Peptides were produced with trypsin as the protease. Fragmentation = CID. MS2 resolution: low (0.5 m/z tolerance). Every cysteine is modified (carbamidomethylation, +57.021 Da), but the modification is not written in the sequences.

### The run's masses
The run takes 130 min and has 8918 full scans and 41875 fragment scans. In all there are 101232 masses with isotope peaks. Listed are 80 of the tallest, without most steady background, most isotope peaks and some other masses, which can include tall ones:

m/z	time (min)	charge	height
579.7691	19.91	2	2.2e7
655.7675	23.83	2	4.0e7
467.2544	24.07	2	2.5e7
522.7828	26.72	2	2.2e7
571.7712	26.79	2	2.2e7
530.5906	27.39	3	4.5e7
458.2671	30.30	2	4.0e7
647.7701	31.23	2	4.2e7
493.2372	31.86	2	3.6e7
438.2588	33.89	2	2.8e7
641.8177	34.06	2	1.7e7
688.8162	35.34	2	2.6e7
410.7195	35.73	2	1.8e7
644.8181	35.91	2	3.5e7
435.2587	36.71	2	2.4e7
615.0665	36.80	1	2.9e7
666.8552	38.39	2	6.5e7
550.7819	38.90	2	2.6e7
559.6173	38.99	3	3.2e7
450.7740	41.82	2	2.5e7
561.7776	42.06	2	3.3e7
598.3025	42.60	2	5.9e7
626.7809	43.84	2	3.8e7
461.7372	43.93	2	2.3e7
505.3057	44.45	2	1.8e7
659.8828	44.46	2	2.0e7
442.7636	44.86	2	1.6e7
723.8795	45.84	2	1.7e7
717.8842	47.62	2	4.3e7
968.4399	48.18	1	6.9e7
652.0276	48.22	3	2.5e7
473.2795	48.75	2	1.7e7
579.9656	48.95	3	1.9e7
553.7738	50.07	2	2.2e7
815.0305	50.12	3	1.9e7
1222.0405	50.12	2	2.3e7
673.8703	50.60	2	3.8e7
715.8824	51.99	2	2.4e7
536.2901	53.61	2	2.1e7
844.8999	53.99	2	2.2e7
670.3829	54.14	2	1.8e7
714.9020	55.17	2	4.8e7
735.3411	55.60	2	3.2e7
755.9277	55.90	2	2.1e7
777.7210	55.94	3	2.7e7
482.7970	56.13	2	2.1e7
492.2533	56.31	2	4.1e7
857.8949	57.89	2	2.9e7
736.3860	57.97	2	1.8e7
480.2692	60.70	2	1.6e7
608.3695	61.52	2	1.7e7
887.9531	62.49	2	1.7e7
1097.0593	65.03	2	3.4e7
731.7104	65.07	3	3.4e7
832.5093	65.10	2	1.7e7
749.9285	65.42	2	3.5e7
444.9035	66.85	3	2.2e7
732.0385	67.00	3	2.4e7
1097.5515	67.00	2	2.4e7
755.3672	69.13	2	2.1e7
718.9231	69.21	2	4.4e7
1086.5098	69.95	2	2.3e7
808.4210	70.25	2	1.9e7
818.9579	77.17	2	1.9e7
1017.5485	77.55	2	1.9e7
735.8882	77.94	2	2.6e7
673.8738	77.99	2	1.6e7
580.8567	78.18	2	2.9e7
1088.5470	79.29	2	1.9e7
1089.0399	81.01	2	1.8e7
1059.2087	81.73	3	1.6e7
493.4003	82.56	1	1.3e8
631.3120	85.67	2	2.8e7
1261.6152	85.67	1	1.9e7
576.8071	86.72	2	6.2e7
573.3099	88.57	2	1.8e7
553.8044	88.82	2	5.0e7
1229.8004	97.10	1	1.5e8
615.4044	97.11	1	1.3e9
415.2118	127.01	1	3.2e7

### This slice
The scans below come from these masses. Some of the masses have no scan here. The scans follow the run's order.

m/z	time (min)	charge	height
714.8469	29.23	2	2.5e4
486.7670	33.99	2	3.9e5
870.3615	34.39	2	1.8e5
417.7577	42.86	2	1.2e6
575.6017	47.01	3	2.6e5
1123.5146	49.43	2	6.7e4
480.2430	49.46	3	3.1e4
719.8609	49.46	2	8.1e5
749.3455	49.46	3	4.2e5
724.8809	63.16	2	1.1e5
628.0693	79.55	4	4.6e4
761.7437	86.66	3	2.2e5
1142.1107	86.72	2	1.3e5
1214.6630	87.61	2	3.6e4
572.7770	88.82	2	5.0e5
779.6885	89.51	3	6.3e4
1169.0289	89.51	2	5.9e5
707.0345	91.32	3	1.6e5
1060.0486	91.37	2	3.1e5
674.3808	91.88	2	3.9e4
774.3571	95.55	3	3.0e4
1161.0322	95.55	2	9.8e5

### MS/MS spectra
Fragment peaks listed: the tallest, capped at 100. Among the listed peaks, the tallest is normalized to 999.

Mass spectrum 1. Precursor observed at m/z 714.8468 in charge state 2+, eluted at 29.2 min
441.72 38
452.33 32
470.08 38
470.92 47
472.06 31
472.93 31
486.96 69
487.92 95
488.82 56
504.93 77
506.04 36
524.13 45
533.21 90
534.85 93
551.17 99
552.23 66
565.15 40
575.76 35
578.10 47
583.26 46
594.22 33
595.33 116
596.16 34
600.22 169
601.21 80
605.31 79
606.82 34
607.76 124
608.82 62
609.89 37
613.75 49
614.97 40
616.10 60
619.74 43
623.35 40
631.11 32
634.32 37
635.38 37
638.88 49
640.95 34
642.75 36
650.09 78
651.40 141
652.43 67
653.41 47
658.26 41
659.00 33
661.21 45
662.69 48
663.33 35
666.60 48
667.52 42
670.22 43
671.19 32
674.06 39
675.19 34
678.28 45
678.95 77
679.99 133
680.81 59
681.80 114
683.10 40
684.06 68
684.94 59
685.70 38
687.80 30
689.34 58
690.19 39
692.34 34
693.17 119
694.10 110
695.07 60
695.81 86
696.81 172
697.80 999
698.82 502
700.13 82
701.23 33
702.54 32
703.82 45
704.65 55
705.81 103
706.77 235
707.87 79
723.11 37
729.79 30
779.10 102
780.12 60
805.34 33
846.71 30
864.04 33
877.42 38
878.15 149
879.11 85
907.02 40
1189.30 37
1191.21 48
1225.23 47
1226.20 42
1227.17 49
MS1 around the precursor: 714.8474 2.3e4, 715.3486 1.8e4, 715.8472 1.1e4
Proposed peptides:
- (pyro)-QKPTIVEDESDGK 0.90
Interpreted peaks: 878.15 = y8, 595.33 = y11²⁺, 705.81 = precursor-H2O²⁺, 779.10 = y7, 551.17 = b5, 533.21 = b5-H2O, 879.11 = y8 iso1, 780.12 = y7 iso1, 1189.30 = y11

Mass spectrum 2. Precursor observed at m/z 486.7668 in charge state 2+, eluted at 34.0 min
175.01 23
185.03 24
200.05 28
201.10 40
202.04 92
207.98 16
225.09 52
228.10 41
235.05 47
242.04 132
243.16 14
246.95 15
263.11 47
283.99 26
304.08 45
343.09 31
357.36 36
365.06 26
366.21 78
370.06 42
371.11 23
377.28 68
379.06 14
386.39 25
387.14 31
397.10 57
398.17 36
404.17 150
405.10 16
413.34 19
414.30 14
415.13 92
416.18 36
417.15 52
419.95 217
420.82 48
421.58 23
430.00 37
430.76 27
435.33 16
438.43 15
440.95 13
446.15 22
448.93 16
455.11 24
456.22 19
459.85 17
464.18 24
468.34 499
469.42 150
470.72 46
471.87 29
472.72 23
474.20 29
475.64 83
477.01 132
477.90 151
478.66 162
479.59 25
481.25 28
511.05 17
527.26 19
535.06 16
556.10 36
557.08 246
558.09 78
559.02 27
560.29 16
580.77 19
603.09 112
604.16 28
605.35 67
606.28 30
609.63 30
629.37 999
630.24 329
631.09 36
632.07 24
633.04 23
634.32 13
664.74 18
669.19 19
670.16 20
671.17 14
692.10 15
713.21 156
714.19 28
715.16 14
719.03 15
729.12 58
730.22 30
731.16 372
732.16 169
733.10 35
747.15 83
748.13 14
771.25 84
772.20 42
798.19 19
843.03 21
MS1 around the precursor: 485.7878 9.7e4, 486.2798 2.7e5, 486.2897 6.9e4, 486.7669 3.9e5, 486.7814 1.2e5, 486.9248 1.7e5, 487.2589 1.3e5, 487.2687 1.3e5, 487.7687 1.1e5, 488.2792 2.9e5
Proposed peptides:
- IQQWIER 0.80
- anything else 0.20
Interpreted peaks: 731.16 = y5, 732.16 = y5 iso1, 713.21 = y5-H2O, 477.90 = precursor-H2O²⁺, 242.04 = b2, 603.09 = y4, 225.09 = b2-NH3, 417.15 = y3, 304.08 = y2, 370.06 = b3, 556.10 = b4, 604.16 = y4 iso1, 175.01 = y1

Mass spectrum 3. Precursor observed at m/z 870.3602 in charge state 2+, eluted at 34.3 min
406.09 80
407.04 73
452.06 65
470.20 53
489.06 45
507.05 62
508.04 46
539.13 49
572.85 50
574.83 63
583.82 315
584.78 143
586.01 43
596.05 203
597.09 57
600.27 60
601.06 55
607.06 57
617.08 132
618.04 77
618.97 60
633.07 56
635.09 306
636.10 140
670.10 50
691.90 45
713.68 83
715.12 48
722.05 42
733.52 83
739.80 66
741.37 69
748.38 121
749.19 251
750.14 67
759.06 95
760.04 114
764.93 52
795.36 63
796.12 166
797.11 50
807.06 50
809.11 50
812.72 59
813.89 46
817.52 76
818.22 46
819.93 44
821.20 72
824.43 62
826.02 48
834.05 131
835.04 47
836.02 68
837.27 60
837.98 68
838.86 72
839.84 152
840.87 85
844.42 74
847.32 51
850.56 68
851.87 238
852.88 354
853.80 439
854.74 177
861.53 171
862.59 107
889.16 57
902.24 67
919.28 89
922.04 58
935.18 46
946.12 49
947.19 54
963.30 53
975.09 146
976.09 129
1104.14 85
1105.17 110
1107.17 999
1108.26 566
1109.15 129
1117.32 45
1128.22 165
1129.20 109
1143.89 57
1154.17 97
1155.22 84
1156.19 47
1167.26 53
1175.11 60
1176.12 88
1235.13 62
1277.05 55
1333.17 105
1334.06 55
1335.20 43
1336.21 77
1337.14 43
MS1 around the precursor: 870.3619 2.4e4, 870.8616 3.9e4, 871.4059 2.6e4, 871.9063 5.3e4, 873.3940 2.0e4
Proposed peptides:
- NEYGTAESEYGSGYGR 0.99
Interpreted peaks: 596.05 = y6, 975.09 = y9, 834.05 = b8-H2O, 1333.17 = y13, 759.06 = y7, 1104.14 = y10, 452.06 = y4, 597.09 = y6 iso1, 1334.06 = y13 iso1, 539.13 = y5

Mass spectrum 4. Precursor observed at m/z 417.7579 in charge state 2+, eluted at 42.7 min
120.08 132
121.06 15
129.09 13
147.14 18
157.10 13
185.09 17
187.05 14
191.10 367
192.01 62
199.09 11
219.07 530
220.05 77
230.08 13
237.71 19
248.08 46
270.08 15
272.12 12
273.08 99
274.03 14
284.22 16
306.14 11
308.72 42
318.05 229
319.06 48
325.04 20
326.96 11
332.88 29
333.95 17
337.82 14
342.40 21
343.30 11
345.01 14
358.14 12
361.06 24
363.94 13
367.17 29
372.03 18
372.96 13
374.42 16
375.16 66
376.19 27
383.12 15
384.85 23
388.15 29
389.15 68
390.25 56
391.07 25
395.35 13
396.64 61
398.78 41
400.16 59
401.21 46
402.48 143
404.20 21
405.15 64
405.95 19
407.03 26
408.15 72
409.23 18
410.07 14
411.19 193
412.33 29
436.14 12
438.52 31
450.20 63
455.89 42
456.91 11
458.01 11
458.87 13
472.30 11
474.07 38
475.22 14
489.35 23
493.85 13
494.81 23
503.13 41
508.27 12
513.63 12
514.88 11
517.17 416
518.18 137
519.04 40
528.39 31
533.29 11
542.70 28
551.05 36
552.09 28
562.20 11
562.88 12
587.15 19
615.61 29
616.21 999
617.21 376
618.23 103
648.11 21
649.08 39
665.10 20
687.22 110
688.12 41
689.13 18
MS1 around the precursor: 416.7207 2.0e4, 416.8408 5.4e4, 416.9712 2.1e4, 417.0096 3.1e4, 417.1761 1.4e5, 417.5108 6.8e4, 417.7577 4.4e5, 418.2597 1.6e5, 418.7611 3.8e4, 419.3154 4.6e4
Proposed peptides:
- FAVVGLTK 0.70
- anything else 0.30
Interpreted peaks: 616.21 = y6, 219.07 = b2, 517.17 = y5, 617.21 = y6 iso1, 191.10 = a2, 318.05 = b3, 518.18 = y5 iso1, 687.22 = y7, 248.08 = y2, 474.07 = b5, 361.06 = y3, 475.22 = b5 iso1

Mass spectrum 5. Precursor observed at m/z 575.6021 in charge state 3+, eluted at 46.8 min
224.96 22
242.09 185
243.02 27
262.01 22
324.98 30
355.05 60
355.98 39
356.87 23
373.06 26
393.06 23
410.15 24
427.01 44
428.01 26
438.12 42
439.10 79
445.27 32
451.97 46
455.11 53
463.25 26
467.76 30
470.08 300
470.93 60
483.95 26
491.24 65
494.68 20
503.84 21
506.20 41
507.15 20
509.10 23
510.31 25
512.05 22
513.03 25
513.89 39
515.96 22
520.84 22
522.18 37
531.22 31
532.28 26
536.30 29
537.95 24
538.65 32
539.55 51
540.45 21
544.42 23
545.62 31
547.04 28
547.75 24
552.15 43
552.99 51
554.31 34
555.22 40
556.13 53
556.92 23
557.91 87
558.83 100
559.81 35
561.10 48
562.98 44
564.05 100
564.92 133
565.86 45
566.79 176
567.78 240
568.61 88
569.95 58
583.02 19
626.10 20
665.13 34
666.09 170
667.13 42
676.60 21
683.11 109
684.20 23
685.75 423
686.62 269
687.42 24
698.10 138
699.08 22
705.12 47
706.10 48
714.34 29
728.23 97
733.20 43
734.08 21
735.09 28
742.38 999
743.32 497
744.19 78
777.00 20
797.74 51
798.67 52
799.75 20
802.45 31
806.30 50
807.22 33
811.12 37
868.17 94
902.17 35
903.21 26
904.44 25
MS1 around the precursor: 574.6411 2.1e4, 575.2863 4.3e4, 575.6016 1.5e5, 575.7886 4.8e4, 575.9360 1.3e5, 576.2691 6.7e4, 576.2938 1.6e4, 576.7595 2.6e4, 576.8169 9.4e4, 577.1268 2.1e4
Proposed peptides: no reliable match

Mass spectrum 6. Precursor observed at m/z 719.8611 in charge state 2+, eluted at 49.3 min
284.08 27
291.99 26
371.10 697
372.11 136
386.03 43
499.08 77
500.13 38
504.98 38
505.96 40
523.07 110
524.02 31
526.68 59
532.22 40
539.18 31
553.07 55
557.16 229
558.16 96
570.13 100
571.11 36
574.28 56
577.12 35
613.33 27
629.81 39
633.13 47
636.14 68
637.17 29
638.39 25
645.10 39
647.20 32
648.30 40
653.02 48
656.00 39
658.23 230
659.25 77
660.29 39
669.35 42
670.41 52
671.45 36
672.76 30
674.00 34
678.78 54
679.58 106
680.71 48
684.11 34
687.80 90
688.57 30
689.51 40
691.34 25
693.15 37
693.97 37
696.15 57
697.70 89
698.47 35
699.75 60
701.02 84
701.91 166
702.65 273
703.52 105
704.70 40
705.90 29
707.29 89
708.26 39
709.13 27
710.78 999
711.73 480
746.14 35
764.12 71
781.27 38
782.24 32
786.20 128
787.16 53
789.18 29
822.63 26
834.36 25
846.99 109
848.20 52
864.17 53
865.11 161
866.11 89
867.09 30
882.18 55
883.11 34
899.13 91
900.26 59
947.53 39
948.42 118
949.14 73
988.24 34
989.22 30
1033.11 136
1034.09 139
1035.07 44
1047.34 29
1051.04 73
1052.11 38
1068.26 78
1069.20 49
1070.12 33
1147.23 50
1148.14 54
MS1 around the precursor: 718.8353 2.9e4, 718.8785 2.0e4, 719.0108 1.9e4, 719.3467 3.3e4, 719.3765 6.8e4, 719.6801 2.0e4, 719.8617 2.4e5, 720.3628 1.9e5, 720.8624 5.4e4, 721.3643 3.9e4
Proposed peptides:
- QYTM(ox)LQTWPVR 0.99
Interpreted peaks: 710.78 = precursor-H2O²⁺, 371.10 = y3, 658.23 = y5, 557.16 = y4, 372.11 = y3 iso1, 786.20 = y6, 523.07 = b4-NH3, 558.16 = y4 iso1, 1068.26 = b8, 659.25 = y5 iso1, 636.14 = b5-NH3, 882.18 = b7, 787.16 = y6 iso1, 1069.20 = b8 iso1, 781.27 = b6, 883.11 = b7 iso1, 524.02 = b4-NH3 iso1, 539.18 = y4-H2O, 637.17 = b5-NH3 iso1, 291.99 = b2

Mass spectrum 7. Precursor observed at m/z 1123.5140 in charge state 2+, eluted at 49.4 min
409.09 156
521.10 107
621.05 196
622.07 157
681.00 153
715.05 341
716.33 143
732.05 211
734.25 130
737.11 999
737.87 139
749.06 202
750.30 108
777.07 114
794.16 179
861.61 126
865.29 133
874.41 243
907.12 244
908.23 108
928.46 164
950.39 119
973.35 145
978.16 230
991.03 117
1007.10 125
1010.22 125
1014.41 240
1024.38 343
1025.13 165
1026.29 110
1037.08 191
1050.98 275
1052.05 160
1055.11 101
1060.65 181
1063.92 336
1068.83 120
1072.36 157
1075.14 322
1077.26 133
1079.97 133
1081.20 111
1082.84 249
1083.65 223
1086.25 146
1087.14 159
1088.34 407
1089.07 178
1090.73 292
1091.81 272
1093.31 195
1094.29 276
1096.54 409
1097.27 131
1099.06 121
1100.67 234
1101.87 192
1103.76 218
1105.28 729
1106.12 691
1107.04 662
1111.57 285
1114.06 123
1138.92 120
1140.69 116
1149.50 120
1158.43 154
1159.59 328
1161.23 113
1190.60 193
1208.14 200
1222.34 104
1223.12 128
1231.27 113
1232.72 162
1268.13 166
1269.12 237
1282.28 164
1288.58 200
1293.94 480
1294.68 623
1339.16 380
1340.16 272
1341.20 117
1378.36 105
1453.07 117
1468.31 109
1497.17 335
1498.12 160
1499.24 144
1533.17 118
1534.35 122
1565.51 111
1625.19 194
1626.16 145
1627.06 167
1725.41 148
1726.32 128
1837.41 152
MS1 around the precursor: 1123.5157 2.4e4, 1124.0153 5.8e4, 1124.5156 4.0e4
Proposed peptides:
- HAAQLCLLAEDCDQPDYVK 0.99
Interpreted peaks: 1339.16 = y11, 1024.38 = y8, 1497.17 = b13, 1340.16 = y11 iso1, 907.12 = b8, 978.16 = b9, 732.05 = y6-NH3, 749.06 = y6, 621.05 = y5, 794.16 = b7, 1268.13 = y10, 1498.12 = b13 iso1, 409.09 = y3, 681.00 = b6, 1837.41 = b16, 1725.41 = y14, 1726.32 = y14 iso1, 1007.10 = y8-NH3, 777.07 = b7-NH3, 1565.51 = y13, 908.23 = b8 iso1, 521.10 = b5, 1222.34 = b11

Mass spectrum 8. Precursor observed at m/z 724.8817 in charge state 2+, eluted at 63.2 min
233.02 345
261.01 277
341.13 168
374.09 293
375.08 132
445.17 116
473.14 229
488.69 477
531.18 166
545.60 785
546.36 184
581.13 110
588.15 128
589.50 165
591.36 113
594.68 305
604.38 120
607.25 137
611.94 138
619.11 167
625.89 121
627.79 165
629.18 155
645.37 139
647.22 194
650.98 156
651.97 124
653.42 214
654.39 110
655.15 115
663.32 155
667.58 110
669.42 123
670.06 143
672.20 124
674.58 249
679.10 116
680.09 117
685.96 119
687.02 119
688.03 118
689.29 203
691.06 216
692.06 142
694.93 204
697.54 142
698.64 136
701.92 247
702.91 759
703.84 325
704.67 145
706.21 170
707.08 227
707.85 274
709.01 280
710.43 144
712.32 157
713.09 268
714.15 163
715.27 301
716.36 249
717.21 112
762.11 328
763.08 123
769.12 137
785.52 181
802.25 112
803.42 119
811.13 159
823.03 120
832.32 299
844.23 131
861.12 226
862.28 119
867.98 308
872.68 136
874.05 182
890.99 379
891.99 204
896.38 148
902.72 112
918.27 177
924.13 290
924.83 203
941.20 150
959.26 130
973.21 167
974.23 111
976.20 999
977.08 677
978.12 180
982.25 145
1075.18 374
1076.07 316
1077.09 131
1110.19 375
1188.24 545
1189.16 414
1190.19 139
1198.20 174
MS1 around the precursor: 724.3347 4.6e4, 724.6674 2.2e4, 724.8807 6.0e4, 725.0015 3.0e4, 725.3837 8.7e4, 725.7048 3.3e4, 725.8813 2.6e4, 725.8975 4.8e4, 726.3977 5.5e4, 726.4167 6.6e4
Proposed peptides:
- FILVDVDEEEIK 0.85
- anything else 0.15
Interpreted peaks: 976.20 = y8, 977.08 = y8 iso1, 1188.24 = y10, 488.69 = y8²⁺, 1189.16 = y10 iso1, 1075.18 = y9, 233.02 = a2, 762.11 = y6, 1076.07 = y9 iso1, 594.68 = y10²⁺, 374.09 = b3, 261.01 = b2, 473.14 = b4, 861.12 = y7, 647.22 = y5, 588.15 = b5, 763.08 = y6 iso1, 862.28 = y7 iso1, 445.17 = a4, 802.25 = b7

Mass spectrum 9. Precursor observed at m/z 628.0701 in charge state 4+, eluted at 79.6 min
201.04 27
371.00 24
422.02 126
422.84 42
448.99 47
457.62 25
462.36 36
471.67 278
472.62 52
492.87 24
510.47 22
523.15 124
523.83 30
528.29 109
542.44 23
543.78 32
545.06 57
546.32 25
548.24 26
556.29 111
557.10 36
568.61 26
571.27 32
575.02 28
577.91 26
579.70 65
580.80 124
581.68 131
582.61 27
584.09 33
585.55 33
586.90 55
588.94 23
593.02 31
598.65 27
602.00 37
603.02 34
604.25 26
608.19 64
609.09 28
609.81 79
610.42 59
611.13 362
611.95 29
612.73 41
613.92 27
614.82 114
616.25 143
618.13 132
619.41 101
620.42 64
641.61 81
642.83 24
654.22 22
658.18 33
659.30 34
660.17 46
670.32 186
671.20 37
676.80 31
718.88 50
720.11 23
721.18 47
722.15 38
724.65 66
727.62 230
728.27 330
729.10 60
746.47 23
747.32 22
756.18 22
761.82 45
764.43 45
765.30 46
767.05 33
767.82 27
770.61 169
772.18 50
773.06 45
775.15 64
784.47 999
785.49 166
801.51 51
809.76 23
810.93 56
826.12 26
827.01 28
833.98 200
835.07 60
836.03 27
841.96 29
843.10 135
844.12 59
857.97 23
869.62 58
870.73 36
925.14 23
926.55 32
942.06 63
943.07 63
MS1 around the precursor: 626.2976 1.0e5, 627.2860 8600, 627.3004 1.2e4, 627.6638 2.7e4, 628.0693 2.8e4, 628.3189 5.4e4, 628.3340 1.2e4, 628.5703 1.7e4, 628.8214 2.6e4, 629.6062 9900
Proposed peptides:
- AEATDVANAVLDGSDAILLGAETHR 0.65
- AEATDVANAVLDGTDGILLGAETHR 0.30
More than one sequence is compatible with the scan.
Interpreted peaks, assuming the first: 784.47 = y15²⁺, 728.27 = y14²⁺, 833.98 = y16²⁺, 670.32 = y6, 770.61 = y23³⁺, 618.13 = y18³⁺, 528.29 = b11²⁺, 641.61 = y12²⁺ or y19³⁺, 671.20 = y6 iso1, 201.04 = b2

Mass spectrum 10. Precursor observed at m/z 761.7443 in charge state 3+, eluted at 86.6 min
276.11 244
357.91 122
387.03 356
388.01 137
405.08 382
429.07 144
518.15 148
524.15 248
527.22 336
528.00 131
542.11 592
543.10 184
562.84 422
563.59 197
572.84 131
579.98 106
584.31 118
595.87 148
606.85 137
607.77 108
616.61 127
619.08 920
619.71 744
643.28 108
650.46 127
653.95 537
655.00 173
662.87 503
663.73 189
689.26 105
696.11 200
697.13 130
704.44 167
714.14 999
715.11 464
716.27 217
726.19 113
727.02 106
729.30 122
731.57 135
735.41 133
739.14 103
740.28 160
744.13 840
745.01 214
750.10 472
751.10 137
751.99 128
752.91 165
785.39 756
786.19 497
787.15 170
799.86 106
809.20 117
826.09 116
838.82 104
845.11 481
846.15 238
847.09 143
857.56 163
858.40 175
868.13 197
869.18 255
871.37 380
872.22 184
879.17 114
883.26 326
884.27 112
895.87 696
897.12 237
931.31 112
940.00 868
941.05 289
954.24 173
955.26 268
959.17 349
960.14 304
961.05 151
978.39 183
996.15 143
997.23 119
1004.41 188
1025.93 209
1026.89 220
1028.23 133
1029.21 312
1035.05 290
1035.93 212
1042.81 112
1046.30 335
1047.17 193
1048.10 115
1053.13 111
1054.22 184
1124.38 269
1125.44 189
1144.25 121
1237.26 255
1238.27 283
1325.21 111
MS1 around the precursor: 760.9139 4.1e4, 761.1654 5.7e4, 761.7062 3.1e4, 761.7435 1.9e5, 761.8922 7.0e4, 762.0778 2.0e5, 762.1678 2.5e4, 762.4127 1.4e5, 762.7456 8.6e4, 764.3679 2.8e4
Proposed peptides:
- ITLDVPSDLVALSNMPVIEEK 0.99
Interpreted peaks: 714.14 = y6, 619.08 = b12²⁺, 940.00 = b18²⁺, 785.39 = b15²⁺, 542.11 = b5, 653.95 = b13-H2O²⁺, 662.87 = b13²⁺, 845.11 = y7, 715.11 = y6 iso1, 562.84 = b11²⁺, 405.08 = y3, 871.37 = y16²⁺, 959.17 = y8, 527.22 = b10²⁺, 1046.30 = y9, 883.26 = b17²⁺, 1035.05 = y19²⁺, 1124.38 = b11, 276.11 = y2, 846.15 = y7 iso1, 1047.17 = y9 iso1, 1125.44 = b11 iso1, 1004.41 = b19²⁺, 543.10 = b5 iso1, 978.39 = y18²⁺, 954.24 = b9, 518.15 = y4, 726.19 = b7

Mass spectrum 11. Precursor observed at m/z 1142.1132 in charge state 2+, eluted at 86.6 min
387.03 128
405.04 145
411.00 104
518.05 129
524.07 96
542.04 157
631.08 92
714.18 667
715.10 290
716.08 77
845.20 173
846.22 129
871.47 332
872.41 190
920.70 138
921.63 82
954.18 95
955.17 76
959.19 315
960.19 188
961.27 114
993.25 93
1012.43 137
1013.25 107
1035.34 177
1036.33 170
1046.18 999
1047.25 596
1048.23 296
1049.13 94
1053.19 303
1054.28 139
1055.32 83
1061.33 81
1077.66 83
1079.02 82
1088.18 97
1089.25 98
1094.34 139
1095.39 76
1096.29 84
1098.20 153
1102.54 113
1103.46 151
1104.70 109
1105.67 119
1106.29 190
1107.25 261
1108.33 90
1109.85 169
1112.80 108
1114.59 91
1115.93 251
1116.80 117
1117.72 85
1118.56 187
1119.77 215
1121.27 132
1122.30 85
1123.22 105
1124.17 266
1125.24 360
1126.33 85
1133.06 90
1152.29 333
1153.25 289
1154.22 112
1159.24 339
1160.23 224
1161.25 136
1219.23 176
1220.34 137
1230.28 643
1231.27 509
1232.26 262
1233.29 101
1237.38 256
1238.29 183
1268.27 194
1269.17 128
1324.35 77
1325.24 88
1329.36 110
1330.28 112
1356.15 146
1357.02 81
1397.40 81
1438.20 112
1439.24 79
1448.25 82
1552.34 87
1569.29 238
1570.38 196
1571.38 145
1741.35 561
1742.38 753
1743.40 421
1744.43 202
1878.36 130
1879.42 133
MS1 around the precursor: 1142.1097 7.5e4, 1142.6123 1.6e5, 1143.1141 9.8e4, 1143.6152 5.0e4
The same neutral mass as scan 10, in a different charge state and at about the same time. The peaks in common include scan 10's b11, y3, y4, y6, y7, y8, y9 and y16²⁺.
Proposed peptides:
- ITLDVPSDLVALSNMPVIEEK 0.99
Interpreted peaks: 1046.18 = y9, 714.18 = y6, 1230.28 = y11, 1047.25 = y9 iso1, 1231.27 = y11 iso1, 1159.24 = y10, 871.47 = y16²⁺, 959.19 = y8, 1053.19 = b10, 715.10 = y6 iso1, 1124.17 = b11, 1237.38 = b12, 1160.23 = y10 iso1, 1106.29 = b11-H2O, 960.19 = y8 iso1, 1238.29 = b12 iso1, 845.20 = y7, 542.04 = b5, 405.04 = y3, 1054.28 = b10 iso1, 920.70 = y17²⁺, 518.05 = y4, 1330.28 = y12 iso1, 1329.36 = y12, 524.07 = b5-H2O, 954.18 = b9, 1133.06 = precursor-H2O²⁺, 1324.35 = b13

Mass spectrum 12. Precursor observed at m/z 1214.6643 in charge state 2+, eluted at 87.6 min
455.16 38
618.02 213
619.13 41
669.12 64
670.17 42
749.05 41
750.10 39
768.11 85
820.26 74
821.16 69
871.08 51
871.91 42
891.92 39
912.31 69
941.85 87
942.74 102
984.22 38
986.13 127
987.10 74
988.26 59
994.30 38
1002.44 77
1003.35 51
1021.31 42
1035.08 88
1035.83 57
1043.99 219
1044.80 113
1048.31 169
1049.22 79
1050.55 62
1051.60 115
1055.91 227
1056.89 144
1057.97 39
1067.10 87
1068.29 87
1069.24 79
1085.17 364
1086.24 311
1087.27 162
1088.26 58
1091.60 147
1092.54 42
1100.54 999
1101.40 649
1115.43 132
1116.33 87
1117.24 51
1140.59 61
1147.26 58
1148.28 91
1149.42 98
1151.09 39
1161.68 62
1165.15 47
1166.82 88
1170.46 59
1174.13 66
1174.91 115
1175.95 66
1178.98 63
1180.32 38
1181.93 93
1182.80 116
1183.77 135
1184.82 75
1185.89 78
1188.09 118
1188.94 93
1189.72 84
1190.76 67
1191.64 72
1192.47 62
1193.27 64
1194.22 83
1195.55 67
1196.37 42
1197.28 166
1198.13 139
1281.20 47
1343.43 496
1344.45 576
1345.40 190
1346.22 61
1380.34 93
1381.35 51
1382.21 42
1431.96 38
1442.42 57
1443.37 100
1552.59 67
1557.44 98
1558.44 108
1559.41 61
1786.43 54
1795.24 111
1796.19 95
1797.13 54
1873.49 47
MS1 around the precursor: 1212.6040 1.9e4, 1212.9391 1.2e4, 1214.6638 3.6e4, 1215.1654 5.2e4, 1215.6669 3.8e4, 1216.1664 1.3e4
Proposed peptides:
- M(ox)GIPVEEVDVPVVGGHAGITILPL 0.98
Interpreted peaks: 1100.54 = b22²⁺, 1343.43 = y14, 1085.17 = b10, 1086.24 = b10 iso1, 1055.91 = y21²⁺, 1043.99 = b21²⁺, 1048.31 = y11, 986.13 = b9, 1558.44 = y16 iso1, 1557.44 = y16, 1380.34 = b13, 1067.10 = b10-H2O, 1049.22 = y11 iso1, 987.10 = b9 iso1, 669.12 = y6, 871.08 = b8, 1381.35 = b13 iso1, 1281.20 = b12, 455.16 = y4

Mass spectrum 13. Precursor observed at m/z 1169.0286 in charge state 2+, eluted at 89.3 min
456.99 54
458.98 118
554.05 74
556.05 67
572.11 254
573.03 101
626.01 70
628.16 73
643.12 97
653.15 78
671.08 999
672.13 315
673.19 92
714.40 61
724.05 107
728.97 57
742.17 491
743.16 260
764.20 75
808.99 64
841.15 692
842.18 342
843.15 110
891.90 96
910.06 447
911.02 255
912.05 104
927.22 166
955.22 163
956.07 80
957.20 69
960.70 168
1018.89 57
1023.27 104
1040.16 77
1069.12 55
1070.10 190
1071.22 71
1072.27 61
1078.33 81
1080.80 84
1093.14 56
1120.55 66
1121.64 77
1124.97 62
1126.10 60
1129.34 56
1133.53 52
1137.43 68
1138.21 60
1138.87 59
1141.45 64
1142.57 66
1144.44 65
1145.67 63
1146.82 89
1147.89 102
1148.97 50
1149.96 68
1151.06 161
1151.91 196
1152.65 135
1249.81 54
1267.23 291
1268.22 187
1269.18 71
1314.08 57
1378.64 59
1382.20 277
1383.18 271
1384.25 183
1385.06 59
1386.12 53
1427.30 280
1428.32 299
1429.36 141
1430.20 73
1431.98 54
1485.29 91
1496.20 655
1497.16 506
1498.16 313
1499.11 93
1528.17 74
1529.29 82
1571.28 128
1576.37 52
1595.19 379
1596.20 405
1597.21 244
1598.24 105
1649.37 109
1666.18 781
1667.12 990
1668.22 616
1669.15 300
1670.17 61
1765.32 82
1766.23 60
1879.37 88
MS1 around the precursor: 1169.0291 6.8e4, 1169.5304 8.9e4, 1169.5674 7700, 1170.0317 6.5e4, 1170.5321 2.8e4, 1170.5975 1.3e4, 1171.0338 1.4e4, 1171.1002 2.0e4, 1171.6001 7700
Proposed peptides:
- DDVELVAVNDPFITTDYM(ox)TY 0.99
Interpreted peaks: 671.08 = b6, 841.15 = b8, 1496.20 = y12, 1497.16 = y12 iso1, 742.17 = b7, 910.06 = y7, 842.18 = b8 iso1, 672.13 = b6 iso1, 1428.32 = b13 iso1, 1267.23 = y10, 1427.30 = b13, 1382.20 = y11, 1383.18 = y11 iso1, 743.16 = b7 iso1, 911.02 = y7 iso1, 572.11 = b5, 1070.10 = b10, 1268.22 = y10 iso1, 927.22 = a9, 955.22 = b9, 458.98 = b4, 1649.37 = y14-NH3, 724.05 = b7-H2O, 1023.27 = y8, 573.03 = b5 iso1, 643.12 = a6, 1765.32 = y15, 956.07 = b9 iso1, 653.15 = b6-H2O, 554.05 = b5-H2O, 1071.22 = b10 iso1, 808.99 = y6, 1766.23 = y15 iso1

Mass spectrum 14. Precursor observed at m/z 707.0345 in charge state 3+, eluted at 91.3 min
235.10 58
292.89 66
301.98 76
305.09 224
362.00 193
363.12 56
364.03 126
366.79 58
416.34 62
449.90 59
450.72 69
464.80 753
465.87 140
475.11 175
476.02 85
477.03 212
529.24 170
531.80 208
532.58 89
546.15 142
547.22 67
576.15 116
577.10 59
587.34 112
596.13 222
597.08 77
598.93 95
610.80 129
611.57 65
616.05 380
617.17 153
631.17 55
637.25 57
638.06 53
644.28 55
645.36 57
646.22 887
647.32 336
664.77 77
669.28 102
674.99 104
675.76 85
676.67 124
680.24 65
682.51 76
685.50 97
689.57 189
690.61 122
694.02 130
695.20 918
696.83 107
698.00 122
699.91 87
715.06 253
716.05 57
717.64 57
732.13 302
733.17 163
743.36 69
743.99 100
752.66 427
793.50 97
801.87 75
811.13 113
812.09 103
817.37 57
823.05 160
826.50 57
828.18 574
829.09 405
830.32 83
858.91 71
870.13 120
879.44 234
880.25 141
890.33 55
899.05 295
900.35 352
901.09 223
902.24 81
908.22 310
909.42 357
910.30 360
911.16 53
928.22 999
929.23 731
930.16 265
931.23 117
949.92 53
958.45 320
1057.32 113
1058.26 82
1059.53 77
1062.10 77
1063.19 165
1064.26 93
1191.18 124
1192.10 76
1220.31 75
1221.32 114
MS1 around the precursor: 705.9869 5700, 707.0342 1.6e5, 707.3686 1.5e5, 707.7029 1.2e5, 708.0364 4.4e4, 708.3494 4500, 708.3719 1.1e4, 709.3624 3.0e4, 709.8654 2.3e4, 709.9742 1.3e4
Proposed peptides:
- DWTNVVIAYEPVWAIGTGK 0.85
- DWTNVVLAYEPVWAIGTGK 0.15
These differ only by I and L, which have the same mass.
Interpreted peaks, assuming the first: 928.22 = y9, 646.22 = y12²⁺, 464.80 = y9²⁺, 929.23 = y9 iso1, 828.18 = b7, 752.66 = y14²⁺, 616.05 = b5, 909.42 = y17²⁺, 958.45 = b17²⁺, 908.22 = b16²⁺, 732.13 = y7, 715.06 = b6, 879.44 = b15²⁺, 596.13 = b10²⁺, 531.80 = b9²⁺, 362.00 = y4, 475.11 = y5, 529.24 = y10²⁺, 733.17 = y7 iso1, 617.17 = b5 iso1, 546.15 = y6, 610.80 = y11²⁺, 811.13 = b7-NH3, 1057.32 = y10, 1058.26 = y10 iso1, 301.98 = b2, 801.87 = y15²⁺, 1220.31 = y11, 858.91 = y16²⁺, 547.22 = y6 iso1, 716.05 = b6 iso1, 363.12 = y4 iso1

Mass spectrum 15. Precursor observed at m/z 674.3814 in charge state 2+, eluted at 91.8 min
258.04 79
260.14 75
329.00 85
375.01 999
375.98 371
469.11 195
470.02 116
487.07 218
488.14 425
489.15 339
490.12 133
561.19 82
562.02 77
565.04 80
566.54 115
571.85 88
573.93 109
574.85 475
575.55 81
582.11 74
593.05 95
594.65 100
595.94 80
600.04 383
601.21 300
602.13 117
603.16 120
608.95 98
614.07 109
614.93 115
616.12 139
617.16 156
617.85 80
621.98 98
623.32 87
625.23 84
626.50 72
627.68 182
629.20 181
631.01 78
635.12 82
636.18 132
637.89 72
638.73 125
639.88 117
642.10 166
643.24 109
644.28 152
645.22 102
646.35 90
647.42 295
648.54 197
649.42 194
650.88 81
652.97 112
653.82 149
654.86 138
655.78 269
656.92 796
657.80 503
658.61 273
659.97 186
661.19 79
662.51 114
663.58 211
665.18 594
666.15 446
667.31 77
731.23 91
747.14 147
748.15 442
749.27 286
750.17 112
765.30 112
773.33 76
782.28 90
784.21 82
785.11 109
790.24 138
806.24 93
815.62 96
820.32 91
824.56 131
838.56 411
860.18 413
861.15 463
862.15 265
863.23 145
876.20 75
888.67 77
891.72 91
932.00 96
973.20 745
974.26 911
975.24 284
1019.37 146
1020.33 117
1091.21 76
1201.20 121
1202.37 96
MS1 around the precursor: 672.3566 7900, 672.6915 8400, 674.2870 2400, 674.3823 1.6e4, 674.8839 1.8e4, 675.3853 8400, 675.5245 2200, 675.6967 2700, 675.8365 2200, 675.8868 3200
Proposed peptides:
- (ac)-SGAASALFLLDIK 0.99
Interpreted peaks: 375.01 = y3, 973.20 = b10, 665.18 = precursor-H2O²⁺, 861.15 = y7, 748.15 = y6, 488.14 = y4, 860.18 = b9, 600.04 = b7, 862.15 = y7 iso1, 487.07 = b6, 747.14 = b8, 1019.37 = y9, 1020.33 = y9 iso1, 329.00 = b4, 258.04 = b3, 260.14 = y2, 582.11 = b7-H2O

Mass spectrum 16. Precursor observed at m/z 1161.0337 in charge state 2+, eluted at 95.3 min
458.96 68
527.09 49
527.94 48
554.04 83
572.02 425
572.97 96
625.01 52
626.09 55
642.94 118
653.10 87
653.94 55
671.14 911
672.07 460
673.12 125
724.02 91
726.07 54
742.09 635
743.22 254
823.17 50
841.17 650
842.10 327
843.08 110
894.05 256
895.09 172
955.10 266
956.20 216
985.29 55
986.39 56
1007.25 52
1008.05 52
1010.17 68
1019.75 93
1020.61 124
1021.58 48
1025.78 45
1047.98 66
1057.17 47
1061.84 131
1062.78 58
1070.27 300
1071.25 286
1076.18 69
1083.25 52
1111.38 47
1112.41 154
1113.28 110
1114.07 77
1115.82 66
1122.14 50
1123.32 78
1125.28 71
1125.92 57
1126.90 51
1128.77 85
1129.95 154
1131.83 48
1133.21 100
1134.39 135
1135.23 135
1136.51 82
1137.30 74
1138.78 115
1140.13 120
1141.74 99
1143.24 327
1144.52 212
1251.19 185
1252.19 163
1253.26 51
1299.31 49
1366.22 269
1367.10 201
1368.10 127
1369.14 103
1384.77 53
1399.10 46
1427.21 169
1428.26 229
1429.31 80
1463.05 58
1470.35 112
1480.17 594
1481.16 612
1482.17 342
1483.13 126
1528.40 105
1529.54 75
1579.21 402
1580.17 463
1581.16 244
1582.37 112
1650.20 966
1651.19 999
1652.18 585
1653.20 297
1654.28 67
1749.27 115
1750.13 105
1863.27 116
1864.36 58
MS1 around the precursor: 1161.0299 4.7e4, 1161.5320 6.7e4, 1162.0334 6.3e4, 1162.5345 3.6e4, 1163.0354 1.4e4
Relative to scan 13, this peptide measures about 15.99 Da lighter. The peaks in common include that scan's b4, b5, b6, b7, b8, b9, b10 and b13. Shifted by that mass: that scan's y7 to 894.05, y8 to 1007.25, y10 to 1251.19, y11 to 1366.22, y12 to 1480.17.
Proposed peptides:
- DDVELVAVNDPFITTDYMTY 0.99
Interpreted peaks: 671.14 = b6, 841.17 = b8, 742.09 = b7, 1480.17 = y12, 1580.17 = y13 iso1, 672.07 = b6 iso1, 572.02 = b5, 1579.21 = y13, 842.10 = b8 iso1, 1070.27 = b10, 1366.22 = y11, 955.10 = b9, 894.05 = y7, 743.22 = b7 iso1, 1367.10 = y11 iso1, 1251.19 = y10, 895.09 = y7 iso1, 1427.21 = b13, 1252.19 = y10 iso1, 642.94 = a6, 1528.40 = b14, 572.97 = b5 iso1, 724.02 = b7-H2O, 653.10 = b6-H2O, 554.04 = b5-H2O, 1529.54 = b14 iso1, 458.96 = b4, 1007.25 = y8, 823.17 = b8-H2O

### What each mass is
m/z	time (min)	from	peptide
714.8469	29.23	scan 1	(pyro)-QKPTIVEDESDGK
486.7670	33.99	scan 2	IQQWIER (uncertain)
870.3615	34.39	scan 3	NEYGTAESEYGSGYGR
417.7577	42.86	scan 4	FAVVGLTK (uncertain)
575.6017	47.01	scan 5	not assigned
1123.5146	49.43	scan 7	HAAQLCLLAEDCDQPDYVK
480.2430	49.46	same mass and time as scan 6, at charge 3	QYTM(ox)LQTWPVR
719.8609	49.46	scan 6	QYTM(ox)LQTWPVR
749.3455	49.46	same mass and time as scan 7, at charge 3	HAAQLCLLAEDCDQPDYVK
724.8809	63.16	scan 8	FILVDVDEEEIK
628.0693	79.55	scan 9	AEATDVANAVLDGSDAILLGAETHR (uncertain)
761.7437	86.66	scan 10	ITLDVPSDLVALSNMPVIEEK
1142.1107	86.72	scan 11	ITLDVPSDLVALSNMPVIEEK
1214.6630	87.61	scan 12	M(ox)GIPVEEVDVPVVGGHAGITILPL
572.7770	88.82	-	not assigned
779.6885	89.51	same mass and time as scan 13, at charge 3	DDVELVAVNDPFITTDYM(ox)TY
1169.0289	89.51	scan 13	DDVELVAVNDPFITTDYM(ox)TY
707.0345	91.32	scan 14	DWTNVVIAYEPVWAIGTGK
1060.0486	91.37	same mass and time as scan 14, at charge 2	DWTNVVIAYEPVWAIGTGK
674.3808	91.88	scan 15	(ac)-SGAASALFLLDIK
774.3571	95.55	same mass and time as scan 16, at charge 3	DDVELVAVNDPFITTDYMTY
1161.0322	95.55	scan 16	DDVELVAVNDPFITTDYMTY